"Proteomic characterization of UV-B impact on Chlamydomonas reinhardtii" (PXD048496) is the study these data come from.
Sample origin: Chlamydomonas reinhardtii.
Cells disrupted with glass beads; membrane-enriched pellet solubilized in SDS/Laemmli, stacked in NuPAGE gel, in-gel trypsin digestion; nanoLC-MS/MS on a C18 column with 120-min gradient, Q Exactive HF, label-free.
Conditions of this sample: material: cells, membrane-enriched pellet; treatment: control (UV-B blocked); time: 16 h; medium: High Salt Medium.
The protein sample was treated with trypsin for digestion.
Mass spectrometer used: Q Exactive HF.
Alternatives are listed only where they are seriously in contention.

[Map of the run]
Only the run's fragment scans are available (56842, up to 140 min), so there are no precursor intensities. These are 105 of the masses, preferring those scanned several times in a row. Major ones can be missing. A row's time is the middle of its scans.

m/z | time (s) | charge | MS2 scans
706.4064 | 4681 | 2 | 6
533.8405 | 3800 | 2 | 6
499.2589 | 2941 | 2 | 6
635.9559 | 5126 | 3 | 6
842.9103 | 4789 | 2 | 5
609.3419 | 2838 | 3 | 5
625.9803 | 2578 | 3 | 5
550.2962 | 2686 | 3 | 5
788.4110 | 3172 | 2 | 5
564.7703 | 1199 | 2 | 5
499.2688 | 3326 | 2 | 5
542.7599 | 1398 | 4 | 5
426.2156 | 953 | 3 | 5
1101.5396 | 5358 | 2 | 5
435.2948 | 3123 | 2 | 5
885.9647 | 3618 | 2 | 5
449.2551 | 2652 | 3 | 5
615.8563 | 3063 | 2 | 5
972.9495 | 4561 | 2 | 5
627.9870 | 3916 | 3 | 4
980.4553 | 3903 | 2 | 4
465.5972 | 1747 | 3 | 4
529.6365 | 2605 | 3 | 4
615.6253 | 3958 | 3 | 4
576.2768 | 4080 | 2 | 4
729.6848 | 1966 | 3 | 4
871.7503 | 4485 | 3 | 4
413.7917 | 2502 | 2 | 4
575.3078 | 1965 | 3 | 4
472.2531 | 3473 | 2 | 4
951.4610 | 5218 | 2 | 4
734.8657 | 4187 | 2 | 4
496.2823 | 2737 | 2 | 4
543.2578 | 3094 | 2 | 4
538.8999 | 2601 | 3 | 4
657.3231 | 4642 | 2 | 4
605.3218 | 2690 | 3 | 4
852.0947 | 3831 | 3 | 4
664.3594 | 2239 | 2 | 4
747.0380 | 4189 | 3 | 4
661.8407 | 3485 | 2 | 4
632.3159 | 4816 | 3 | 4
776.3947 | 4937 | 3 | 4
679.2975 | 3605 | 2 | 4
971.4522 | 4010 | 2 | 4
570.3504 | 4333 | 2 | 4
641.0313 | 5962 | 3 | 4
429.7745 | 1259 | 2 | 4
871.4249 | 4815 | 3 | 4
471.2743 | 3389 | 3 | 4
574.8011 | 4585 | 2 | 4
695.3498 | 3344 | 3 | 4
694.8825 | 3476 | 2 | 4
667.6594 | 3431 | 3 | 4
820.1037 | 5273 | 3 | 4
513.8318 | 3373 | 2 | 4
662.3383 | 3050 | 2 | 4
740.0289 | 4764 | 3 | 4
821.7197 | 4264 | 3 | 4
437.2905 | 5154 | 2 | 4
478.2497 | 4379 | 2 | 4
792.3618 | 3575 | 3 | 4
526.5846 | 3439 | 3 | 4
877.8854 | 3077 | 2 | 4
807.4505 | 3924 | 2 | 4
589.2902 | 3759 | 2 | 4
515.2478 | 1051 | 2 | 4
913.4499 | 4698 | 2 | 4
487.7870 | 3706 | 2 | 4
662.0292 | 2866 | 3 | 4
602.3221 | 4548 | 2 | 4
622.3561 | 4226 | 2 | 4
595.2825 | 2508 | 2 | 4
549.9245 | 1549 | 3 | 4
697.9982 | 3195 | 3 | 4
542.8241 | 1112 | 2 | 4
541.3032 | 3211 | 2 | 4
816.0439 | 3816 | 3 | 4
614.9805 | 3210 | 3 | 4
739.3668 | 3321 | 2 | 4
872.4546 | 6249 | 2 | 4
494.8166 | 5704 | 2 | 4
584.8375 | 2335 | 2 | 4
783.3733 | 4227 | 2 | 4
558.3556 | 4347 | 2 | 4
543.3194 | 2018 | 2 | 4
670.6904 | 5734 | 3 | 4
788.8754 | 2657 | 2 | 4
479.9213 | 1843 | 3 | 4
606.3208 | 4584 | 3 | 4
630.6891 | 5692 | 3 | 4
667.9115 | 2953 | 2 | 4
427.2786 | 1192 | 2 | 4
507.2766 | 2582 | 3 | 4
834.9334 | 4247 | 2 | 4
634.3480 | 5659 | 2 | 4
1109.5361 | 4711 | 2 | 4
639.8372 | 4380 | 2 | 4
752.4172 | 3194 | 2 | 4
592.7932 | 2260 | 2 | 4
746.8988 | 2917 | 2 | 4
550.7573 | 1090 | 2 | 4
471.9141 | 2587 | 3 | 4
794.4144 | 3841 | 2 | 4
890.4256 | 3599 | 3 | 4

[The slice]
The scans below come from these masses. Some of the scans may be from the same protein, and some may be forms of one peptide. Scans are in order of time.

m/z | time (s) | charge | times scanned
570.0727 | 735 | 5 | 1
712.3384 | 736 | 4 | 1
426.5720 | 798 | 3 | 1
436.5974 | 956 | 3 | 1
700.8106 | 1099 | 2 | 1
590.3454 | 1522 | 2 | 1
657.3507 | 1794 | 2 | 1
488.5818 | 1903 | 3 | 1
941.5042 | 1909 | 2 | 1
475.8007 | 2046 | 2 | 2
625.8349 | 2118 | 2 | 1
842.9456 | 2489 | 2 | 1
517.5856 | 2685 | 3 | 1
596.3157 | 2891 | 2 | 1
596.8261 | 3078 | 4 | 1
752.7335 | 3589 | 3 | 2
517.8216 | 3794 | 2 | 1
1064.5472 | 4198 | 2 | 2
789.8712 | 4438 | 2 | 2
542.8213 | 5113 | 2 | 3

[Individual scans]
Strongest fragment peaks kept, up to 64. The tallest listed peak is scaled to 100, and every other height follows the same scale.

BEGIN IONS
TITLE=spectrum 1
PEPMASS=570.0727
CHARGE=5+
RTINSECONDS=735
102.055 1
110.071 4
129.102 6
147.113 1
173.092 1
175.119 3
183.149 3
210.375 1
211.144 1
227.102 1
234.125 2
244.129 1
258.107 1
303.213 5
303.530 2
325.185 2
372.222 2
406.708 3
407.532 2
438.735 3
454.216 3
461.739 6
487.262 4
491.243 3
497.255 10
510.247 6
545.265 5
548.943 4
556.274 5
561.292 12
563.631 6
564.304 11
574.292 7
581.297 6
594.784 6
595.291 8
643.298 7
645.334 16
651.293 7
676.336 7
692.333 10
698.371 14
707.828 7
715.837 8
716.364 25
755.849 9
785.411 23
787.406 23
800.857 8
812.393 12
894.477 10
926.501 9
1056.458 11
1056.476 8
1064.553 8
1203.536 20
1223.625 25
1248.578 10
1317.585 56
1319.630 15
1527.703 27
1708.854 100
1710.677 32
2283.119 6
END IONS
Top candidate: (+42.01)-AEQEKPKEEHAPINFDENHEEKR
Estimated probability: 99%
Source protein: Plasma membrane ATPase (CHLRE_03g164600v5, A8IFK0)
Fragment assignments: 102.055 imm E; 110.071 imm H; 175.119 y1; 303.213 y2; 325.185 int(PIN); 406.708 y6^2; 556.274 b9^2; 561.292 y4; 692.333 int(PKEEHA); 698.371 y5; 715.837 y11^2; 755.849 y12-NH3^2; 812.393 y6; 1056.476 y8; 1203.536 y9; 1248.578 b10; 1317.585 y10; 1319.630 b11; 1527.703 y12

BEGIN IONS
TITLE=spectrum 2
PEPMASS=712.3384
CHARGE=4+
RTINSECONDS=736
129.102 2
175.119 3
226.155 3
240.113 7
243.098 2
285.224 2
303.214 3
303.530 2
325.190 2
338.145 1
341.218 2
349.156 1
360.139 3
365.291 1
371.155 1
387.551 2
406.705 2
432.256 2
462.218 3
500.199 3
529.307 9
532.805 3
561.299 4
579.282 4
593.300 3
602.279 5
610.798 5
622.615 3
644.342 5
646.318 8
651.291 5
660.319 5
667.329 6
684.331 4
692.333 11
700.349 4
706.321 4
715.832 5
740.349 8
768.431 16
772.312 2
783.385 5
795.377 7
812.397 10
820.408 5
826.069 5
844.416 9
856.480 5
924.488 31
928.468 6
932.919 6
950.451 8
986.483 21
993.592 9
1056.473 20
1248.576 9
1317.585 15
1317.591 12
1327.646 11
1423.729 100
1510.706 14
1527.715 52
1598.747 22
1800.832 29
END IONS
The same neutral mass as scan 1, in a different charge state and at about the same time. The peaks in common include that scan's y2, y4, y6, y6^2, y8, y10, y11^2 and y12.
Top candidate: (+42.01)-AEQEKPKEEHAPINFDENHEEKR
Estimated probability: 99%
Source protein: Plasma membrane ATPase (CHLRE_03g164600v5, A8IFK0)
Fragment assignments: 175.119 y1; 243.098 b2; 303.214 y2; 338.145 int(EHA); 371.155 b3; 406.705 y6^2; 432.256 y3; 462.218 y7-H2O^2; 500.199 b4; 561.299 y4; 579.282 y14^3; 602.279 y9^2; 660.319 b11^2; 692.333 int(PKEEHA); 715.832 y11^2; 740.349 y18^3; 795.377 y6-NH3; 812.397 y6; 826.069 y20^3; 932.919 y15^2; 1056.473 y8; 1248.576 b10; 1317.585 y10; 1510.706 y12-NH3; 1527.715 y12; 1598.747 y13

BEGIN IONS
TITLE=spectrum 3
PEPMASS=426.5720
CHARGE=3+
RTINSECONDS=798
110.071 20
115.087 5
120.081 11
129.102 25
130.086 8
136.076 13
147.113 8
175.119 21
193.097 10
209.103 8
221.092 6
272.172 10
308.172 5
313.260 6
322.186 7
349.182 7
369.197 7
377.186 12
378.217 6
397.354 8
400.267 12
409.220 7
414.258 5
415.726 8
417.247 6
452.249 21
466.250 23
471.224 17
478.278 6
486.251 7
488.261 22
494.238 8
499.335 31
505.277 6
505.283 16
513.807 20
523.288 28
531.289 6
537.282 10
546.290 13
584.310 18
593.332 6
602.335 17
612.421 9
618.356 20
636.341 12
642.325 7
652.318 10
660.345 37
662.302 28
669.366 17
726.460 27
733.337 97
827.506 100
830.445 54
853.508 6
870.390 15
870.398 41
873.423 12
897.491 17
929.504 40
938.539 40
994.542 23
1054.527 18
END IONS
Top candidate: KGYVGIHATGFK
Estimated probability: 99%
Source protein: RNA helicase (CHLRE_17g719000v5, A8JIJ1)
Fragment assignments: 110.071 imm H; 120.081 imm F; 129.102 y1-H2O; 130.086 y1-NH3; 136.076 imm Y; 147.113 y1; 308.172 int(GIH); 322.186 int(IHA); 349.182 b3; 378.217 b7^2; 415.726 y8^2; 452.249 y4; 505.277 b5; 523.288 y5; 618.356 b6; 642.325 y6-H2O; 660.345 y6; 830.445 y8; 929.504 y9

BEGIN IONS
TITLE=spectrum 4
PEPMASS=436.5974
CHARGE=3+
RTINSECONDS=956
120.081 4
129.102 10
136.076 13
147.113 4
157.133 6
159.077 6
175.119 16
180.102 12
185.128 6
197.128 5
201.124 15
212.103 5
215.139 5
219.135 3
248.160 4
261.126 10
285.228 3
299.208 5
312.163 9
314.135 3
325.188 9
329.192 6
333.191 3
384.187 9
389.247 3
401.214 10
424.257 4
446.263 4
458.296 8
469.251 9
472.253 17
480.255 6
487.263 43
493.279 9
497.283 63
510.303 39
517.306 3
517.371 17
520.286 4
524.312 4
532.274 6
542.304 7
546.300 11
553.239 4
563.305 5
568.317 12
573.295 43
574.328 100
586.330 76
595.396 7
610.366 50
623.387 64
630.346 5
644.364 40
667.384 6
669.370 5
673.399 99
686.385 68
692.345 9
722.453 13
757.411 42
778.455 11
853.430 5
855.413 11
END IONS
Top candidate: KAVPNIVVGTPGR
Estimated probability: 99%
Source protein: RNA helicase (CHLRE_17g719000v5, A8JIJ1)
Fragment assignments: 175.119 y1; 299.208 b3; 312.163 y3-NH3; 325.188 int(PNI); 329.192 y3; 424.257 int(VPNI); 469.251 y5-H2O; 487.263 y5; 493.279 b5-NH3; 510.303 b5; 568.317 y6-H2O; 586.330 y6; 595.396 a6; 623.387 b6; 667.384 y7-H2O; 722.453 b7

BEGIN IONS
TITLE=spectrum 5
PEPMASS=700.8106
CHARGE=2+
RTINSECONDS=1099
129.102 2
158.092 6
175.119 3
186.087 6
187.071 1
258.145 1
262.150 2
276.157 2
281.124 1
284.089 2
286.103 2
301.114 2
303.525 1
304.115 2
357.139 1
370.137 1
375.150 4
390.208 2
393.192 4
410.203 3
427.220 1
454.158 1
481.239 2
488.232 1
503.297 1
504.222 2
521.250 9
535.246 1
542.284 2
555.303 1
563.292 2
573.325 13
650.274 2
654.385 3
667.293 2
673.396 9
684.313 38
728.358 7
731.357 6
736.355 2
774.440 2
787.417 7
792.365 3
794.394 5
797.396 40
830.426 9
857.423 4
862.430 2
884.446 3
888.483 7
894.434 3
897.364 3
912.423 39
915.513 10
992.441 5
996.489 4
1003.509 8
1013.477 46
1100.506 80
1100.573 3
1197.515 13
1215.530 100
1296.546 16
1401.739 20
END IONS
Top candidate: NADSTDLYQMSR
Estimated probability: 99%
Source protein: Dihydrolipoamide acetyltransferase component of pyruvate dehydrogenase complex (CHLRE_03g158900v5, A0A2K3DW88)
Fragment assignments: 158.092 a2; 175.119 y1; 186.087 b2; 187.071 int(AD); 262.150 y2; 284.089 b3-NH3; 286.103 int(DST-H2O); 301.114 b3; 304.115 int(DST); 370.137 b4-H2O; 375.150 int(ADST); 393.192 y3; 504.222 y4-NH3; 521.250 y4; 667.293 y5-NH3; 684.313 y5; 797.396 y6; 912.423 y7; 1013.477 y8; 1100.506 y9; 1197.515 y10-H2O; 1215.530 y10

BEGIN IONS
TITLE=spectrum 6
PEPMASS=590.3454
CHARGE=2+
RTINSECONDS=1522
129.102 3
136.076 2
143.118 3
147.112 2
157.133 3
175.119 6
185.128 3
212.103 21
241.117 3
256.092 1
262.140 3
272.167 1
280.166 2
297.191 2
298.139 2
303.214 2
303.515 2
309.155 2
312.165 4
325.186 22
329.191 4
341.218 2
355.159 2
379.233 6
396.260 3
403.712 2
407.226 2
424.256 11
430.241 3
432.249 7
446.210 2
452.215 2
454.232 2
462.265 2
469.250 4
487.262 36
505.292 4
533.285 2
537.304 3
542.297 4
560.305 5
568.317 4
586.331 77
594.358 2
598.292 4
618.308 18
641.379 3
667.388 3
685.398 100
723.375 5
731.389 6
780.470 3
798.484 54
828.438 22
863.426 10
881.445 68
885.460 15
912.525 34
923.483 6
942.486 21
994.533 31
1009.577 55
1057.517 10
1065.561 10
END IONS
Against scan 4, the neutral mass is about 128.09 Da lighter. The peaks in common include scan 4's y1, y3, y5 and y6. Shifted by that mass: that scan's b7 to 594.358 (b6 here).
Top candidate: AVPNIVVGTPGR
Estimated probability: 99%
Source protein: RNA helicase (CHLRE_17g719000v5, A8JIJ1)
Fragment assignments: 143.118 a2; 175.119 y1; 212.103 int(PN); 312.165 y3-NH3; 325.186 int(PNI); 329.191 y3; 424.256 int(VPNI); 430.241 y4; 469.250 y5-H2O; 487.262 y5; 505.292 y10^2; 568.317 y6-H2O; 586.331 y6; 594.358 b6; 667.388 y7-H2O; 685.398 y7; 780.470 y8-H2O; 798.484 y8; 912.525 y9; 1009.577 y10

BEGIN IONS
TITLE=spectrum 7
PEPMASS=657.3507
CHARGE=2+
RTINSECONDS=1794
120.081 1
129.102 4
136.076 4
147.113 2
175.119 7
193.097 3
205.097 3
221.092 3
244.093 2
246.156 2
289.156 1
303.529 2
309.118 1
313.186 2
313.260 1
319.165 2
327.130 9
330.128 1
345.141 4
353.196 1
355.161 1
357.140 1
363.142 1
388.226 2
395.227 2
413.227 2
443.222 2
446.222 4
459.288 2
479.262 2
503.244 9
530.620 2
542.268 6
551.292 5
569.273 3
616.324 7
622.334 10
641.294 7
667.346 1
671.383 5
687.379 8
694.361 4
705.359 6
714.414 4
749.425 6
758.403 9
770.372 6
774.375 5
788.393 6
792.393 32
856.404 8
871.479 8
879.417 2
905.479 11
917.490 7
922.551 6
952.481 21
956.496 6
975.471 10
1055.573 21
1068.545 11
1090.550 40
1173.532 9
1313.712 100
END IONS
Top candidate: IAEELAALGPSDK
Estimated probability: 90%
Source protein: OTU domain-containing protein (CHLRE_01g028550v5, A0A2K3E6J5)
Fragment assignments: 129.102 y1-H2O; 147.113 y1; 443.222 b4; 446.222 y4; 503.244 y5; 616.324 y6; 687.379 y7; 758.403 y8; 871.479 y9

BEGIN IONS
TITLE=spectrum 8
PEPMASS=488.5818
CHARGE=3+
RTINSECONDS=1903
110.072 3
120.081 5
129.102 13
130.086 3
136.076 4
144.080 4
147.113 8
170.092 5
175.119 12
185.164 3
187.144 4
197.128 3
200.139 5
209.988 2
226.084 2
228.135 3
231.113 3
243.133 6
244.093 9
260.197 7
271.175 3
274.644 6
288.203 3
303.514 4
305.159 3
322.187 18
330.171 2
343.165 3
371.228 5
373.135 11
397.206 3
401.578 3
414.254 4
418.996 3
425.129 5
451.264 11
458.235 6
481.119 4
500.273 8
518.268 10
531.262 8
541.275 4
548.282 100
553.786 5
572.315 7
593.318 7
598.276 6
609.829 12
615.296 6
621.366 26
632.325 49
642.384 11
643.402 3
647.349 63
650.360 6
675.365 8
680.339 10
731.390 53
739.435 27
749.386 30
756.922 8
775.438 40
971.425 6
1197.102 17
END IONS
Top candidate: NMNESLKVPEFR
Estimated probability: 99%
Source protein: Dihydrolipoamide acetyltransferase component of pyruvate dehydrogenase complex (CHLRE_03g158900v5, A0A2K3DW88)
Fragment assignments: 120.081 imm F; 175.119 y1; 274.644 y4^2; 305.159 y2-NH3; 322.187 y2; 548.282 y4; 609.829 y10^2; 647.349 y5; 775.438 y6

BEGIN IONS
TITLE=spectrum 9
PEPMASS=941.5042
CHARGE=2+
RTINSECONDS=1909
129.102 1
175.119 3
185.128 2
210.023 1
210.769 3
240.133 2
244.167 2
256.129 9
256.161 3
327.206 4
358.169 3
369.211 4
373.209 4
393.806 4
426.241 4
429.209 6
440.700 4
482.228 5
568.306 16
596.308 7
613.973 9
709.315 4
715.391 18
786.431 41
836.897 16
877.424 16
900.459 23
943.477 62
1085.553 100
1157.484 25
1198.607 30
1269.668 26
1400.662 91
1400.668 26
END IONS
Top candidate: LAANTAAALGGANPEQTLAK
Estimated probability: 90%
Source protein: Plasma membrane ATPase (CHLRE_03g164600v5, A8IFK0)
Fragment assignments: 129.102 y1-H2O; 185.128 b2; 256.161 b3; 358.169 int(AANT); 596.308 b7-NH3; 786.431 y7; 900.459 y8; 1085.553 y11; 1269.668 y13

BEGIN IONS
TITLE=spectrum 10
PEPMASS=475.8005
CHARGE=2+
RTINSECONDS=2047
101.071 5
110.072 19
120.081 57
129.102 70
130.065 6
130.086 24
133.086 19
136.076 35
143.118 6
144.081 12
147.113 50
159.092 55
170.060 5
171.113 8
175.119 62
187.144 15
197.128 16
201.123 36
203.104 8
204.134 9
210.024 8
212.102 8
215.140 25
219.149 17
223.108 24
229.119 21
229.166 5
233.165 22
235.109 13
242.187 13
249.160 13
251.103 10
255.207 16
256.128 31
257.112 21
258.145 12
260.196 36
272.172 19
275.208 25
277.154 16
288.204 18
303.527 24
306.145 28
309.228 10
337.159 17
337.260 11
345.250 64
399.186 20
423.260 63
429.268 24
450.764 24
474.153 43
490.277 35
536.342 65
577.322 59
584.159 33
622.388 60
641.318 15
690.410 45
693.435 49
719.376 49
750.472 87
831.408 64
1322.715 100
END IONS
Top candidate: VTTIIYLK
Estimated probability: 99%
Source protein: Plasma membrane ATPase (CHLRE_03g164600v5, A8IFK0)
Fragment assignments: 129.102 y1-H2O; 130.086 y1-NH3; 136.076 imm Y; 147.113 y1; 201.123 b2; 242.187 y2-H2O; 260.196 y2; 423.260 y3; 429.268 int(TTII); 536.342 y4; 750.472 y6

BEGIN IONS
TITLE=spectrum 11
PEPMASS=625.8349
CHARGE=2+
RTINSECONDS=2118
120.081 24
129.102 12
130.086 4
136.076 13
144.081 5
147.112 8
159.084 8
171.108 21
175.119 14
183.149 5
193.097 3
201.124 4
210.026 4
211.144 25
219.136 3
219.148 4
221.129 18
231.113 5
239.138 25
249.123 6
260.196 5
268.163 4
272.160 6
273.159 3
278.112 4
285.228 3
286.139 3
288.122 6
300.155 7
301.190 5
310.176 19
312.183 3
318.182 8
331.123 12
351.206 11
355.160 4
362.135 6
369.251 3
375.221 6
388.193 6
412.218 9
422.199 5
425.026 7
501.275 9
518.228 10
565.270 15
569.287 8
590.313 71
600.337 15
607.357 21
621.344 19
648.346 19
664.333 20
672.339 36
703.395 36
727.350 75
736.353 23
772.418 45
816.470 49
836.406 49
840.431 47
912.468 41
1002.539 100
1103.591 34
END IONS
Top candidate: FTGELISQDLK
Estimated probability: 99%
Source protein: peptidylprolyl isomerase (CHLRE_02g095122v5, A0A2K3E1T2)
Fragment assignments: 120.081 imm F; 129.102 y1-H2O; 130.086 y1-NH3; 147.112 y1; 221.129 a2; 231.113 b2-H2O; 249.123 b2; 260.196 y2; 300.155 int(GEL); 331.123 int(SQD); 375.221 y3; 590.313 y5; 703.395 y6; 1002.539 y9; 1103.591 y10

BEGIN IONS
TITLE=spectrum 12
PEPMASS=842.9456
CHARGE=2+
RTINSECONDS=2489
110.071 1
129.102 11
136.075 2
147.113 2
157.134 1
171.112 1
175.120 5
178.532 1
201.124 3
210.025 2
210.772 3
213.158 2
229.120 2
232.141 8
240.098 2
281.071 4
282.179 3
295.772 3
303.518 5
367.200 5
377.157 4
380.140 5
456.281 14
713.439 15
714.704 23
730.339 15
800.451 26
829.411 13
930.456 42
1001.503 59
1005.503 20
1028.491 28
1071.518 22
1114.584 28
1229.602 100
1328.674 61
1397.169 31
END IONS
Top candidate: DLKVDLATVAGTGPN(+0.98)GR
Estimated probability: 90%
Source protein: Dihydrolipoamide acetyltransferase component of pyruvate dehydrogenase complex (CHLRE_03g158900v5, A0A2K3DW88)
Fragment assignments: 171.112 int(VA); 175.120 y1; 201.124 a2; 229.120 b2; 232.141 y2; 456.281 b4; 730.339 y8; 829.411 y9; 930.456 y10; 1001.503 y11; 1114.584 y12; 1229.602 y13; 1328.674 y14

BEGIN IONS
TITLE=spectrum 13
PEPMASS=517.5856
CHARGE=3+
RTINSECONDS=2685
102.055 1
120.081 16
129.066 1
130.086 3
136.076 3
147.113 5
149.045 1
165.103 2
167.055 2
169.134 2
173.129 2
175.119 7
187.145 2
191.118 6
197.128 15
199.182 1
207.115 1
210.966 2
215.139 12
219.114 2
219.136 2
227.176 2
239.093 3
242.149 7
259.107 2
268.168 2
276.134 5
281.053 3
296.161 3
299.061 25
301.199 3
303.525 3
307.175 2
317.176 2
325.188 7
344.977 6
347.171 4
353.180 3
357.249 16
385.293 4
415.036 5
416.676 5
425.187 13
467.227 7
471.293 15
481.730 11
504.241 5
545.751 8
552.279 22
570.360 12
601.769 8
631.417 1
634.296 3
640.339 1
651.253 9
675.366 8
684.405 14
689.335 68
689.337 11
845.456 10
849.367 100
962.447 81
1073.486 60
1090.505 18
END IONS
Top candidate: ELAFQIC(+57.02)HEFTR
Estimated probability: 99%
Source protein: RNA helicase (CHLRE_17g719000v5, A8JIJ1)
Fragment assignments: 102.055 a1; 120.081 imm F; 175.119 y1; 191.118 int(AF-CO); 215.139 a2; 219.114 int(AF); 242.149 int(QI); 276.134 int(FQ); 296.161 b3-H2O; 347.171 int(AFQ); 416.676 y6-NH3^2; 425.187 y6^2; 481.730 y7^2; 552.279 y4; 689.337 y5; 849.367 y6; 962.447 y7; 1073.486 y8-NH3; 1090.505 y8

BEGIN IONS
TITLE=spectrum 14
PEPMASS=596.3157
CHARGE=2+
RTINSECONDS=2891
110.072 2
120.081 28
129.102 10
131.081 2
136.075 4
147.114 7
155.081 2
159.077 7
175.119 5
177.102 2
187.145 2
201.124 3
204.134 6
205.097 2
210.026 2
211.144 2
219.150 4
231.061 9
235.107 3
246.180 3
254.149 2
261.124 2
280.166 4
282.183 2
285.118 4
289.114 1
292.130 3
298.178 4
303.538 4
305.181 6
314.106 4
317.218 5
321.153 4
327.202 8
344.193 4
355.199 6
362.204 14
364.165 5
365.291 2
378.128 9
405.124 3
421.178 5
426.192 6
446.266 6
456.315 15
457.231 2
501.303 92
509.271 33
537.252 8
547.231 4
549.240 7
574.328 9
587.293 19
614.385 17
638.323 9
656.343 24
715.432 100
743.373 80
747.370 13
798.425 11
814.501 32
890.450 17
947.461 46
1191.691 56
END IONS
Top candidate: DDFVTLPSGIK
Estimated probability: 99%
Source protein: peptidylprolyl isomerase (CHLRE_02g095122v5, A0A2K3E1T2)
Fragment assignments: 120.081 imm F; 129.102 y1-H2O; 147.114 y1; 231.061 b2; 280.166 int(LPS-H2O); 298.178 int(LPS); 317.218 y3; 355.199 int(LPSG); 378.128 b3; 501.303 y5; 614.385 y6; 715.432 y7; 814.501 y8

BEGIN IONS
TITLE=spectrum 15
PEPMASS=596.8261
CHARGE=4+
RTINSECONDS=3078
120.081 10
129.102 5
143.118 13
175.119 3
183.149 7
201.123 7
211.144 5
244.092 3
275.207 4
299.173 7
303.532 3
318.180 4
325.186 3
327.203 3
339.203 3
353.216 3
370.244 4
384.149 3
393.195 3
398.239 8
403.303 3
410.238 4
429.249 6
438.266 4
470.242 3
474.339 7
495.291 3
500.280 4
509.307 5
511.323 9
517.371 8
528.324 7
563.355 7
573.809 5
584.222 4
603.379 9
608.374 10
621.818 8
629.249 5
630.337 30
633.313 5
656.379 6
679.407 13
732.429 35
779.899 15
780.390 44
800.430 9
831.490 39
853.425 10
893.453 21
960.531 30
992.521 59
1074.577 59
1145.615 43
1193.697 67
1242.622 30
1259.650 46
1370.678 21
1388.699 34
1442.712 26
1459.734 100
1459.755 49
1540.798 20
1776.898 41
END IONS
Top candidate: AVVGAPIAFVAENANEVEEAKKK
Estimated probability: 99%
Source protein: Dihydrolipoamide acetyltransferase component of pyruvate dehydrogenase complex (CHLRE_03g158900v5, A0A2K3DW88)
Fragment assignments: 120.081 imm F; 129.102 y1-H2O; 143.118 a2; 183.149 int(PI-CO); 211.144 int(PI); 244.092 int(EN); 275.207 y2; 318.180 int(AFV); 325.186 int(VGAP); 327.203 b4; 339.203 int(GAPI); 353.216 int(APIA); 370.244 a5; 398.239 b5; 403.303 y3; 429.249 int(PIAF); 474.339 y4; 495.291 b6; 603.379 y5; 608.374 b7; 621.818 y11-NH3^2; 630.337 y11^2; 679.407 b8; 732.429 y6; 779.899 y14^2; 831.490 y7; 960.531 y8; 1074.577 y9; 1145.615 y10; 1242.622 y11-NH3; 1259.650 y11; 1370.678 y12-H2O; 1388.699 y12; 1442.712 y13-NH3; 1459.734 y13; 1540.798 y14-H2O; 1776.898 y16

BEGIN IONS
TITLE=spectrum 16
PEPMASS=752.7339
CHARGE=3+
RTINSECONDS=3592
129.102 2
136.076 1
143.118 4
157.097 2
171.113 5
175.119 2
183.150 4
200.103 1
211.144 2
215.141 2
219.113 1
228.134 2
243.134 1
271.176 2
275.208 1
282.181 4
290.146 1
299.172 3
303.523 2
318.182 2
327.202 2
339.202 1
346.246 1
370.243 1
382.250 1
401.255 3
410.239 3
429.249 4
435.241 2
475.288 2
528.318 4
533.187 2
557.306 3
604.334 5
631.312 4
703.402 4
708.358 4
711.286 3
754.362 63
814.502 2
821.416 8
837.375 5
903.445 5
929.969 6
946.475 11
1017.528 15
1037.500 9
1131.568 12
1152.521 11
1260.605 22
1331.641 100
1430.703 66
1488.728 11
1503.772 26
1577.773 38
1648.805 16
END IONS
Compared with scan 15, the neutral mass is about 128.10 Da lighter. The peaks in common include that scan's b4 and y2. Shifted by that mass: that scan's y4 to 346.246 (y3 here), y5 to 475.288 (y4 here), y6 to 604.334 (y5 here), y7 to 703.402 (y6 here), y9 to 946.475 (y8 here).
Top candidate: AVVGAPIAFVAENANEVEEAKK
Estimated probability: 99%
Source protein: Dihydrolipoamide acetyltransferase component of pyruvate dehydrogenase complex (CHLRE_03g158900v5, A0A2K3DW88)
Fragment assignments: 129.102 y1-H2O; 143.118 a2; 157.097 int(VG); 171.113 b2; 183.150 int(PI-CO); 211.144 int(PI); 219.113 int(AF); 228.134 int(VGA); 275.208 y2; 282.181 int(API); 318.182 int(AFV); 327.202 b4; 339.202 int(GAPI); 346.246 y3; 429.249 int(PIAF); 475.288 y4; 528.318 int(PIAFV); 604.334 y5; 703.402 y6; 929.969 y17^2; 946.475 y8; 1017.528 y9; 1131.568 y10; 1260.605 y11; 1331.641 y12; 1430.703 y13; 1577.773 y14; 1648.805 y15

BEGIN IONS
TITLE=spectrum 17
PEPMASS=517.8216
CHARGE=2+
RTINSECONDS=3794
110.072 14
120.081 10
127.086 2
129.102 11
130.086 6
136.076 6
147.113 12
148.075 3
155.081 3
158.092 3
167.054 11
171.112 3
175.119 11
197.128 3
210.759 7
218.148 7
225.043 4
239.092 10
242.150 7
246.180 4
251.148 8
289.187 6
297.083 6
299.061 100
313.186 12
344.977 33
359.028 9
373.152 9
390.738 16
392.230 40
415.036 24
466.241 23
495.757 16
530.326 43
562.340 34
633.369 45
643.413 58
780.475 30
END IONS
Top candidate: (+27.99)-LLHLGALAAK
Estimated probability: 90%
Source protein: Plasma membrane ATPase (CHLRE_03g164600v5, A8IFK0)
Fragment assignments: 110.072 imm H; 129.102 y1-H2O; 130.086 y1-NH3; 147.113 y1; 171.112 int(LG); 218.148 y2; 242.150 int(LGA); 251.148 int(LH); 289.187 y3; 313.186 int(GALA); 390.738 y8^2; 392.230 b3; 530.326 y6; 562.340 b5; 633.369 b6; 643.413 y7; 780.475 y8

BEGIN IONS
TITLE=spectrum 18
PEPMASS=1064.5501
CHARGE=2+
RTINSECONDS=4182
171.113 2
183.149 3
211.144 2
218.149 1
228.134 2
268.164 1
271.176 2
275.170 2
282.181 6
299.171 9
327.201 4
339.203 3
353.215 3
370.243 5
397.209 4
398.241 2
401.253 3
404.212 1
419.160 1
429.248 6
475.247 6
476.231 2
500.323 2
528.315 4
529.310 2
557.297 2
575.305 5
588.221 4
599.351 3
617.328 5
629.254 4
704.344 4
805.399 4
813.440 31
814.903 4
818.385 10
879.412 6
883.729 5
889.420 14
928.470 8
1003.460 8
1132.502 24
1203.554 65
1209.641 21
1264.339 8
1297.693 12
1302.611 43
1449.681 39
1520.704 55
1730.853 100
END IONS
Against scan 16, the neutral mass is about 128.09 Da lighter. The peaks in common include scan 16's b2 and b4. Shifted by that mass: that scan's y3 to 218.149 (y2 here), y5 to 476.231 (y4 here), y6 to 575.305 (y5 here), y8 to 818.385 (y7 here), y9 to 889.420 (y8 here).
Top candidate: AVVGAPIAFVAENANEVEEAK
Estimated probability: 99%
Source protein: Dihydrolipoamide acetyltransferase component of pyruvate dehydrogenase complex (CHLRE_03g158900v5, A0A2K3DW88)
Fragment assignments: 171.113 b2; 183.149 int(PI-CO); 211.144 int(PI); 218.149 y2; 228.134 int(VGA); 282.181 int(API); 327.201 b4; 339.203 int(GAPI); 353.215 int(APIA); 370.243 a5; 398.241 b5; 429.248 int(PIAF); 476.231 y4; 528.315 int(PIAFV); 557.297 y5-H2O; 575.305 y5; 599.351 int(PIAFVA); 704.344 y6; 818.385 y7; 889.420 y8; 1003.460 y9; 1132.502 y10; 1203.554 y11; 1302.611 y12; 1449.681 y13; 1520.704 y14; 1730.853 y16

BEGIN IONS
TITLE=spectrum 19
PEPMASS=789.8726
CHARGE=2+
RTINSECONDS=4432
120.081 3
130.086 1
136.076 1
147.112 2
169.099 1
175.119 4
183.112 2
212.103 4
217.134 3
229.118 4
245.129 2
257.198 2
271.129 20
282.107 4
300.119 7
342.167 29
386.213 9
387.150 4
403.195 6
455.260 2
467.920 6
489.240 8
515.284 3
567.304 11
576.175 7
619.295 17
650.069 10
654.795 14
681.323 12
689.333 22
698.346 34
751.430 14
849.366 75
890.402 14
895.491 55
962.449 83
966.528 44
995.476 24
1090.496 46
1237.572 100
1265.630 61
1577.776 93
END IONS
Relative to scan 13, the neutral mass is about 28.00 Da heavier. Shared peaks include that scan's y1, y5, y6, y7 and y8.
Top candidate: (+27.99)-ELAFQIC(+57.02)HEFTR
Estimated probability: 75%
Source protein: RNA helicase (CHLRE_17g719000v5, A8JIJ1), if the peptide is right
Fragment assignments: 120.081 imm F; 175.119 y1; 271.129 b2; 342.167 b3; 489.240 b4; 619.295 y9^2; 689.333 y5; 849.366 y6; 890.402 b7; 962.449 y7; 1090.496 y8; 1237.572 y9

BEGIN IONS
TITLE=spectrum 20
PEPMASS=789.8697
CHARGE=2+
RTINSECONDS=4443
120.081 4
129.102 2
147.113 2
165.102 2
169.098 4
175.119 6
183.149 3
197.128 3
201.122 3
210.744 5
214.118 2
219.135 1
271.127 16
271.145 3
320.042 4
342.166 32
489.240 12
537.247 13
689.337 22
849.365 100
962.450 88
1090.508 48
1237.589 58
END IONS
Compared with scan 13, the neutral mass is about 27.99 Da heavier. Shared peaks include that scan's y1, y5, y6, y7 and y8.
Top candidate: (+27.99)-ELAFQIC(+57.02)HEFTR
Estimated probability: 85%
Source protein: RNA helicase (CHLRE_17g719000v5, A8JIJ1)
Fragment assignments: 120.081 imm F; 175.119 y1; 271.127 b2; 342.166 b3; 489.240 b4; 537.247 y8-NH3^2; 689.337 y5; 849.365 y6; 962.450 y7; 1090.508 y8; 1237.589 y9

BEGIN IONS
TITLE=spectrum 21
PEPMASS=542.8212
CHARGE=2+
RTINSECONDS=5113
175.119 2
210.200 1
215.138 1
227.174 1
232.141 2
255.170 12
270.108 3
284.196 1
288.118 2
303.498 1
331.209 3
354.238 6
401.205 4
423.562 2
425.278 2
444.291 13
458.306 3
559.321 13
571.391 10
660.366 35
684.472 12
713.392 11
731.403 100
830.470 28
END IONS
Top candidate: (+27.99)-ILVATDLVGR
Estimated probability: 85%
Source protein: RNA helicase (CHLRE_17g719000v5, A8JIJ1)
Fragment assignments: 175.119 y1; 227.174 a2; 232.141 y2; 255.170 b2; 270.108 int(ATD-H2O); 284.196 int(LVA); 288.118 int(ATD); 331.209 y3; 354.238 b3; 401.205 int(ATDL); 425.278 b4; 444.291 y4; 559.321 y5; 660.366 y6; 713.392 y7-H2O; 731.403 y7; 830.470 y8

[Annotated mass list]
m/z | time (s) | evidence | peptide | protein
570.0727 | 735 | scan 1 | (+42.01)-AEQEKPKEEHAPINFDENHEEKR | Plasma membrane ATPase (A8IFK0)
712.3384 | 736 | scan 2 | (+42.01)-AEQEKPKEEHAPINFDENHEEKR | Plasma membrane ATPase (A8IFK0)
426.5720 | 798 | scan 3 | KGYVGIHATGFK | RNA helicase (A8JIJ1)
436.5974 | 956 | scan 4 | KAVPNIVVGTPGR | RNA helicase (A8JIJ1)
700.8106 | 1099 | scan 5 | NADSTDLYQMSR | Dihydrolipoamide acetyltransferase component of pyruvate dehydrogenase complex (A0A2K3DW88)
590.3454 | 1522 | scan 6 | AVPNIVVGTPGR | RNA helicase (A8JIJ1)
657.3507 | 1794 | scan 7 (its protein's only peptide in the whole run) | IAEELAALGPSDK | OTU domain-containing protein (A0A2K3E6J5) (rests on one peptide)
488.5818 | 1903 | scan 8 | NMNESLKVPEFR | Dihydrolipoamide acetyltransferase component of pyruvate dehydrogenase complex (A0A2K3DW88)
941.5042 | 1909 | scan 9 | LAANTAAALGGANPEQTLAK | Plasma membrane ATPase (A8IFK0)
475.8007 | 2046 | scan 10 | VTTIIYLK | Plasma membrane ATPase (A8IFK0)
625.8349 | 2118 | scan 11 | FTGELISQDLK | peptidylprolyl isomerase (A0A2K3E1T2)
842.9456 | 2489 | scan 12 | DLKVDLATVAGTGPN(+0.98)GR | Dihydrolipoamide acetyltransferase component of pyruvate dehydrogenase complex (A0A2K3DW88)
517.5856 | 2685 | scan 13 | ELAFQIC(+57.02)HEFTR | RNA helicase (A8JIJ1)
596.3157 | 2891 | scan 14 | DDFVTLPSGIK | peptidylprolyl isomerase (A0A2K3E1T2)
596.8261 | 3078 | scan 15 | AVVGAPIAFVAENANEVEEAKKK | Dihydrolipoamide acetyltransferase component of pyruvate dehydrogenase complex (A0A2K3DW88)
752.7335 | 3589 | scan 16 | AVVGAPIAFVAENANEVEEAKK | Dihydrolipoamide acetyltransferase component of pyruvate dehydrogenase complex (A0A2K3DW88)
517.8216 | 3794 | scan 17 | (+27.99)-LLHLGALAAK | Plasma membrane ATPase (A8IFK0)
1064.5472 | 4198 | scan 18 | AVVGAPIAFVAENANEVEEAK | Dihydrolipoamide acetyltransferase component of pyruvate dehydrogenase complex (A0A2K3DW88)
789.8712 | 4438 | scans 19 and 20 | (+27.99)-ELAFQIC(+57.02)HEFTR | RNA helicase (A8JIJ1)
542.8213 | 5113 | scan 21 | (+27.99)-ILVATDLVGR | RNA helicase (A8JIJ1)

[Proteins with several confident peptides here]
- Scans 1, 2, 9, 10 and 17: 4 peptides of Plasma membrane ATPase (CHLRE_03g164600v5, A8IFK0). These scans cover residues 2-24, 348-357, 812-819 and 1055-1074 of its 1081 residues.
- Scans 3, 4, 6, 13, 20 and 21: 5 peptides of RNA helicase (CHLRE_17g719000v5, A8JIJ1). These scans cover residues 32-43, 119-130, 158-170 and 335-344 of its 435 residues. Scan 19 may belong here too.
- Scans 5, 8, 12, 15, 16 and 18: 6 peptides of Dihydrolipoamide acetyltransferase component of pyruvate dehydrogenase complex (CHLRE_03g158900v5, A0A2K3DW88). These scans cover residues 99-121, 198-214, 286-297 and 376-387 of its 494 residues.
- Scans 11 and 14: 2 peptides of peptidylprolyl isomerase (CHLRE_02g095122v5, A0A2K3E1T2). These scans cover residues 12-22 and 128-138 of its 186 residues.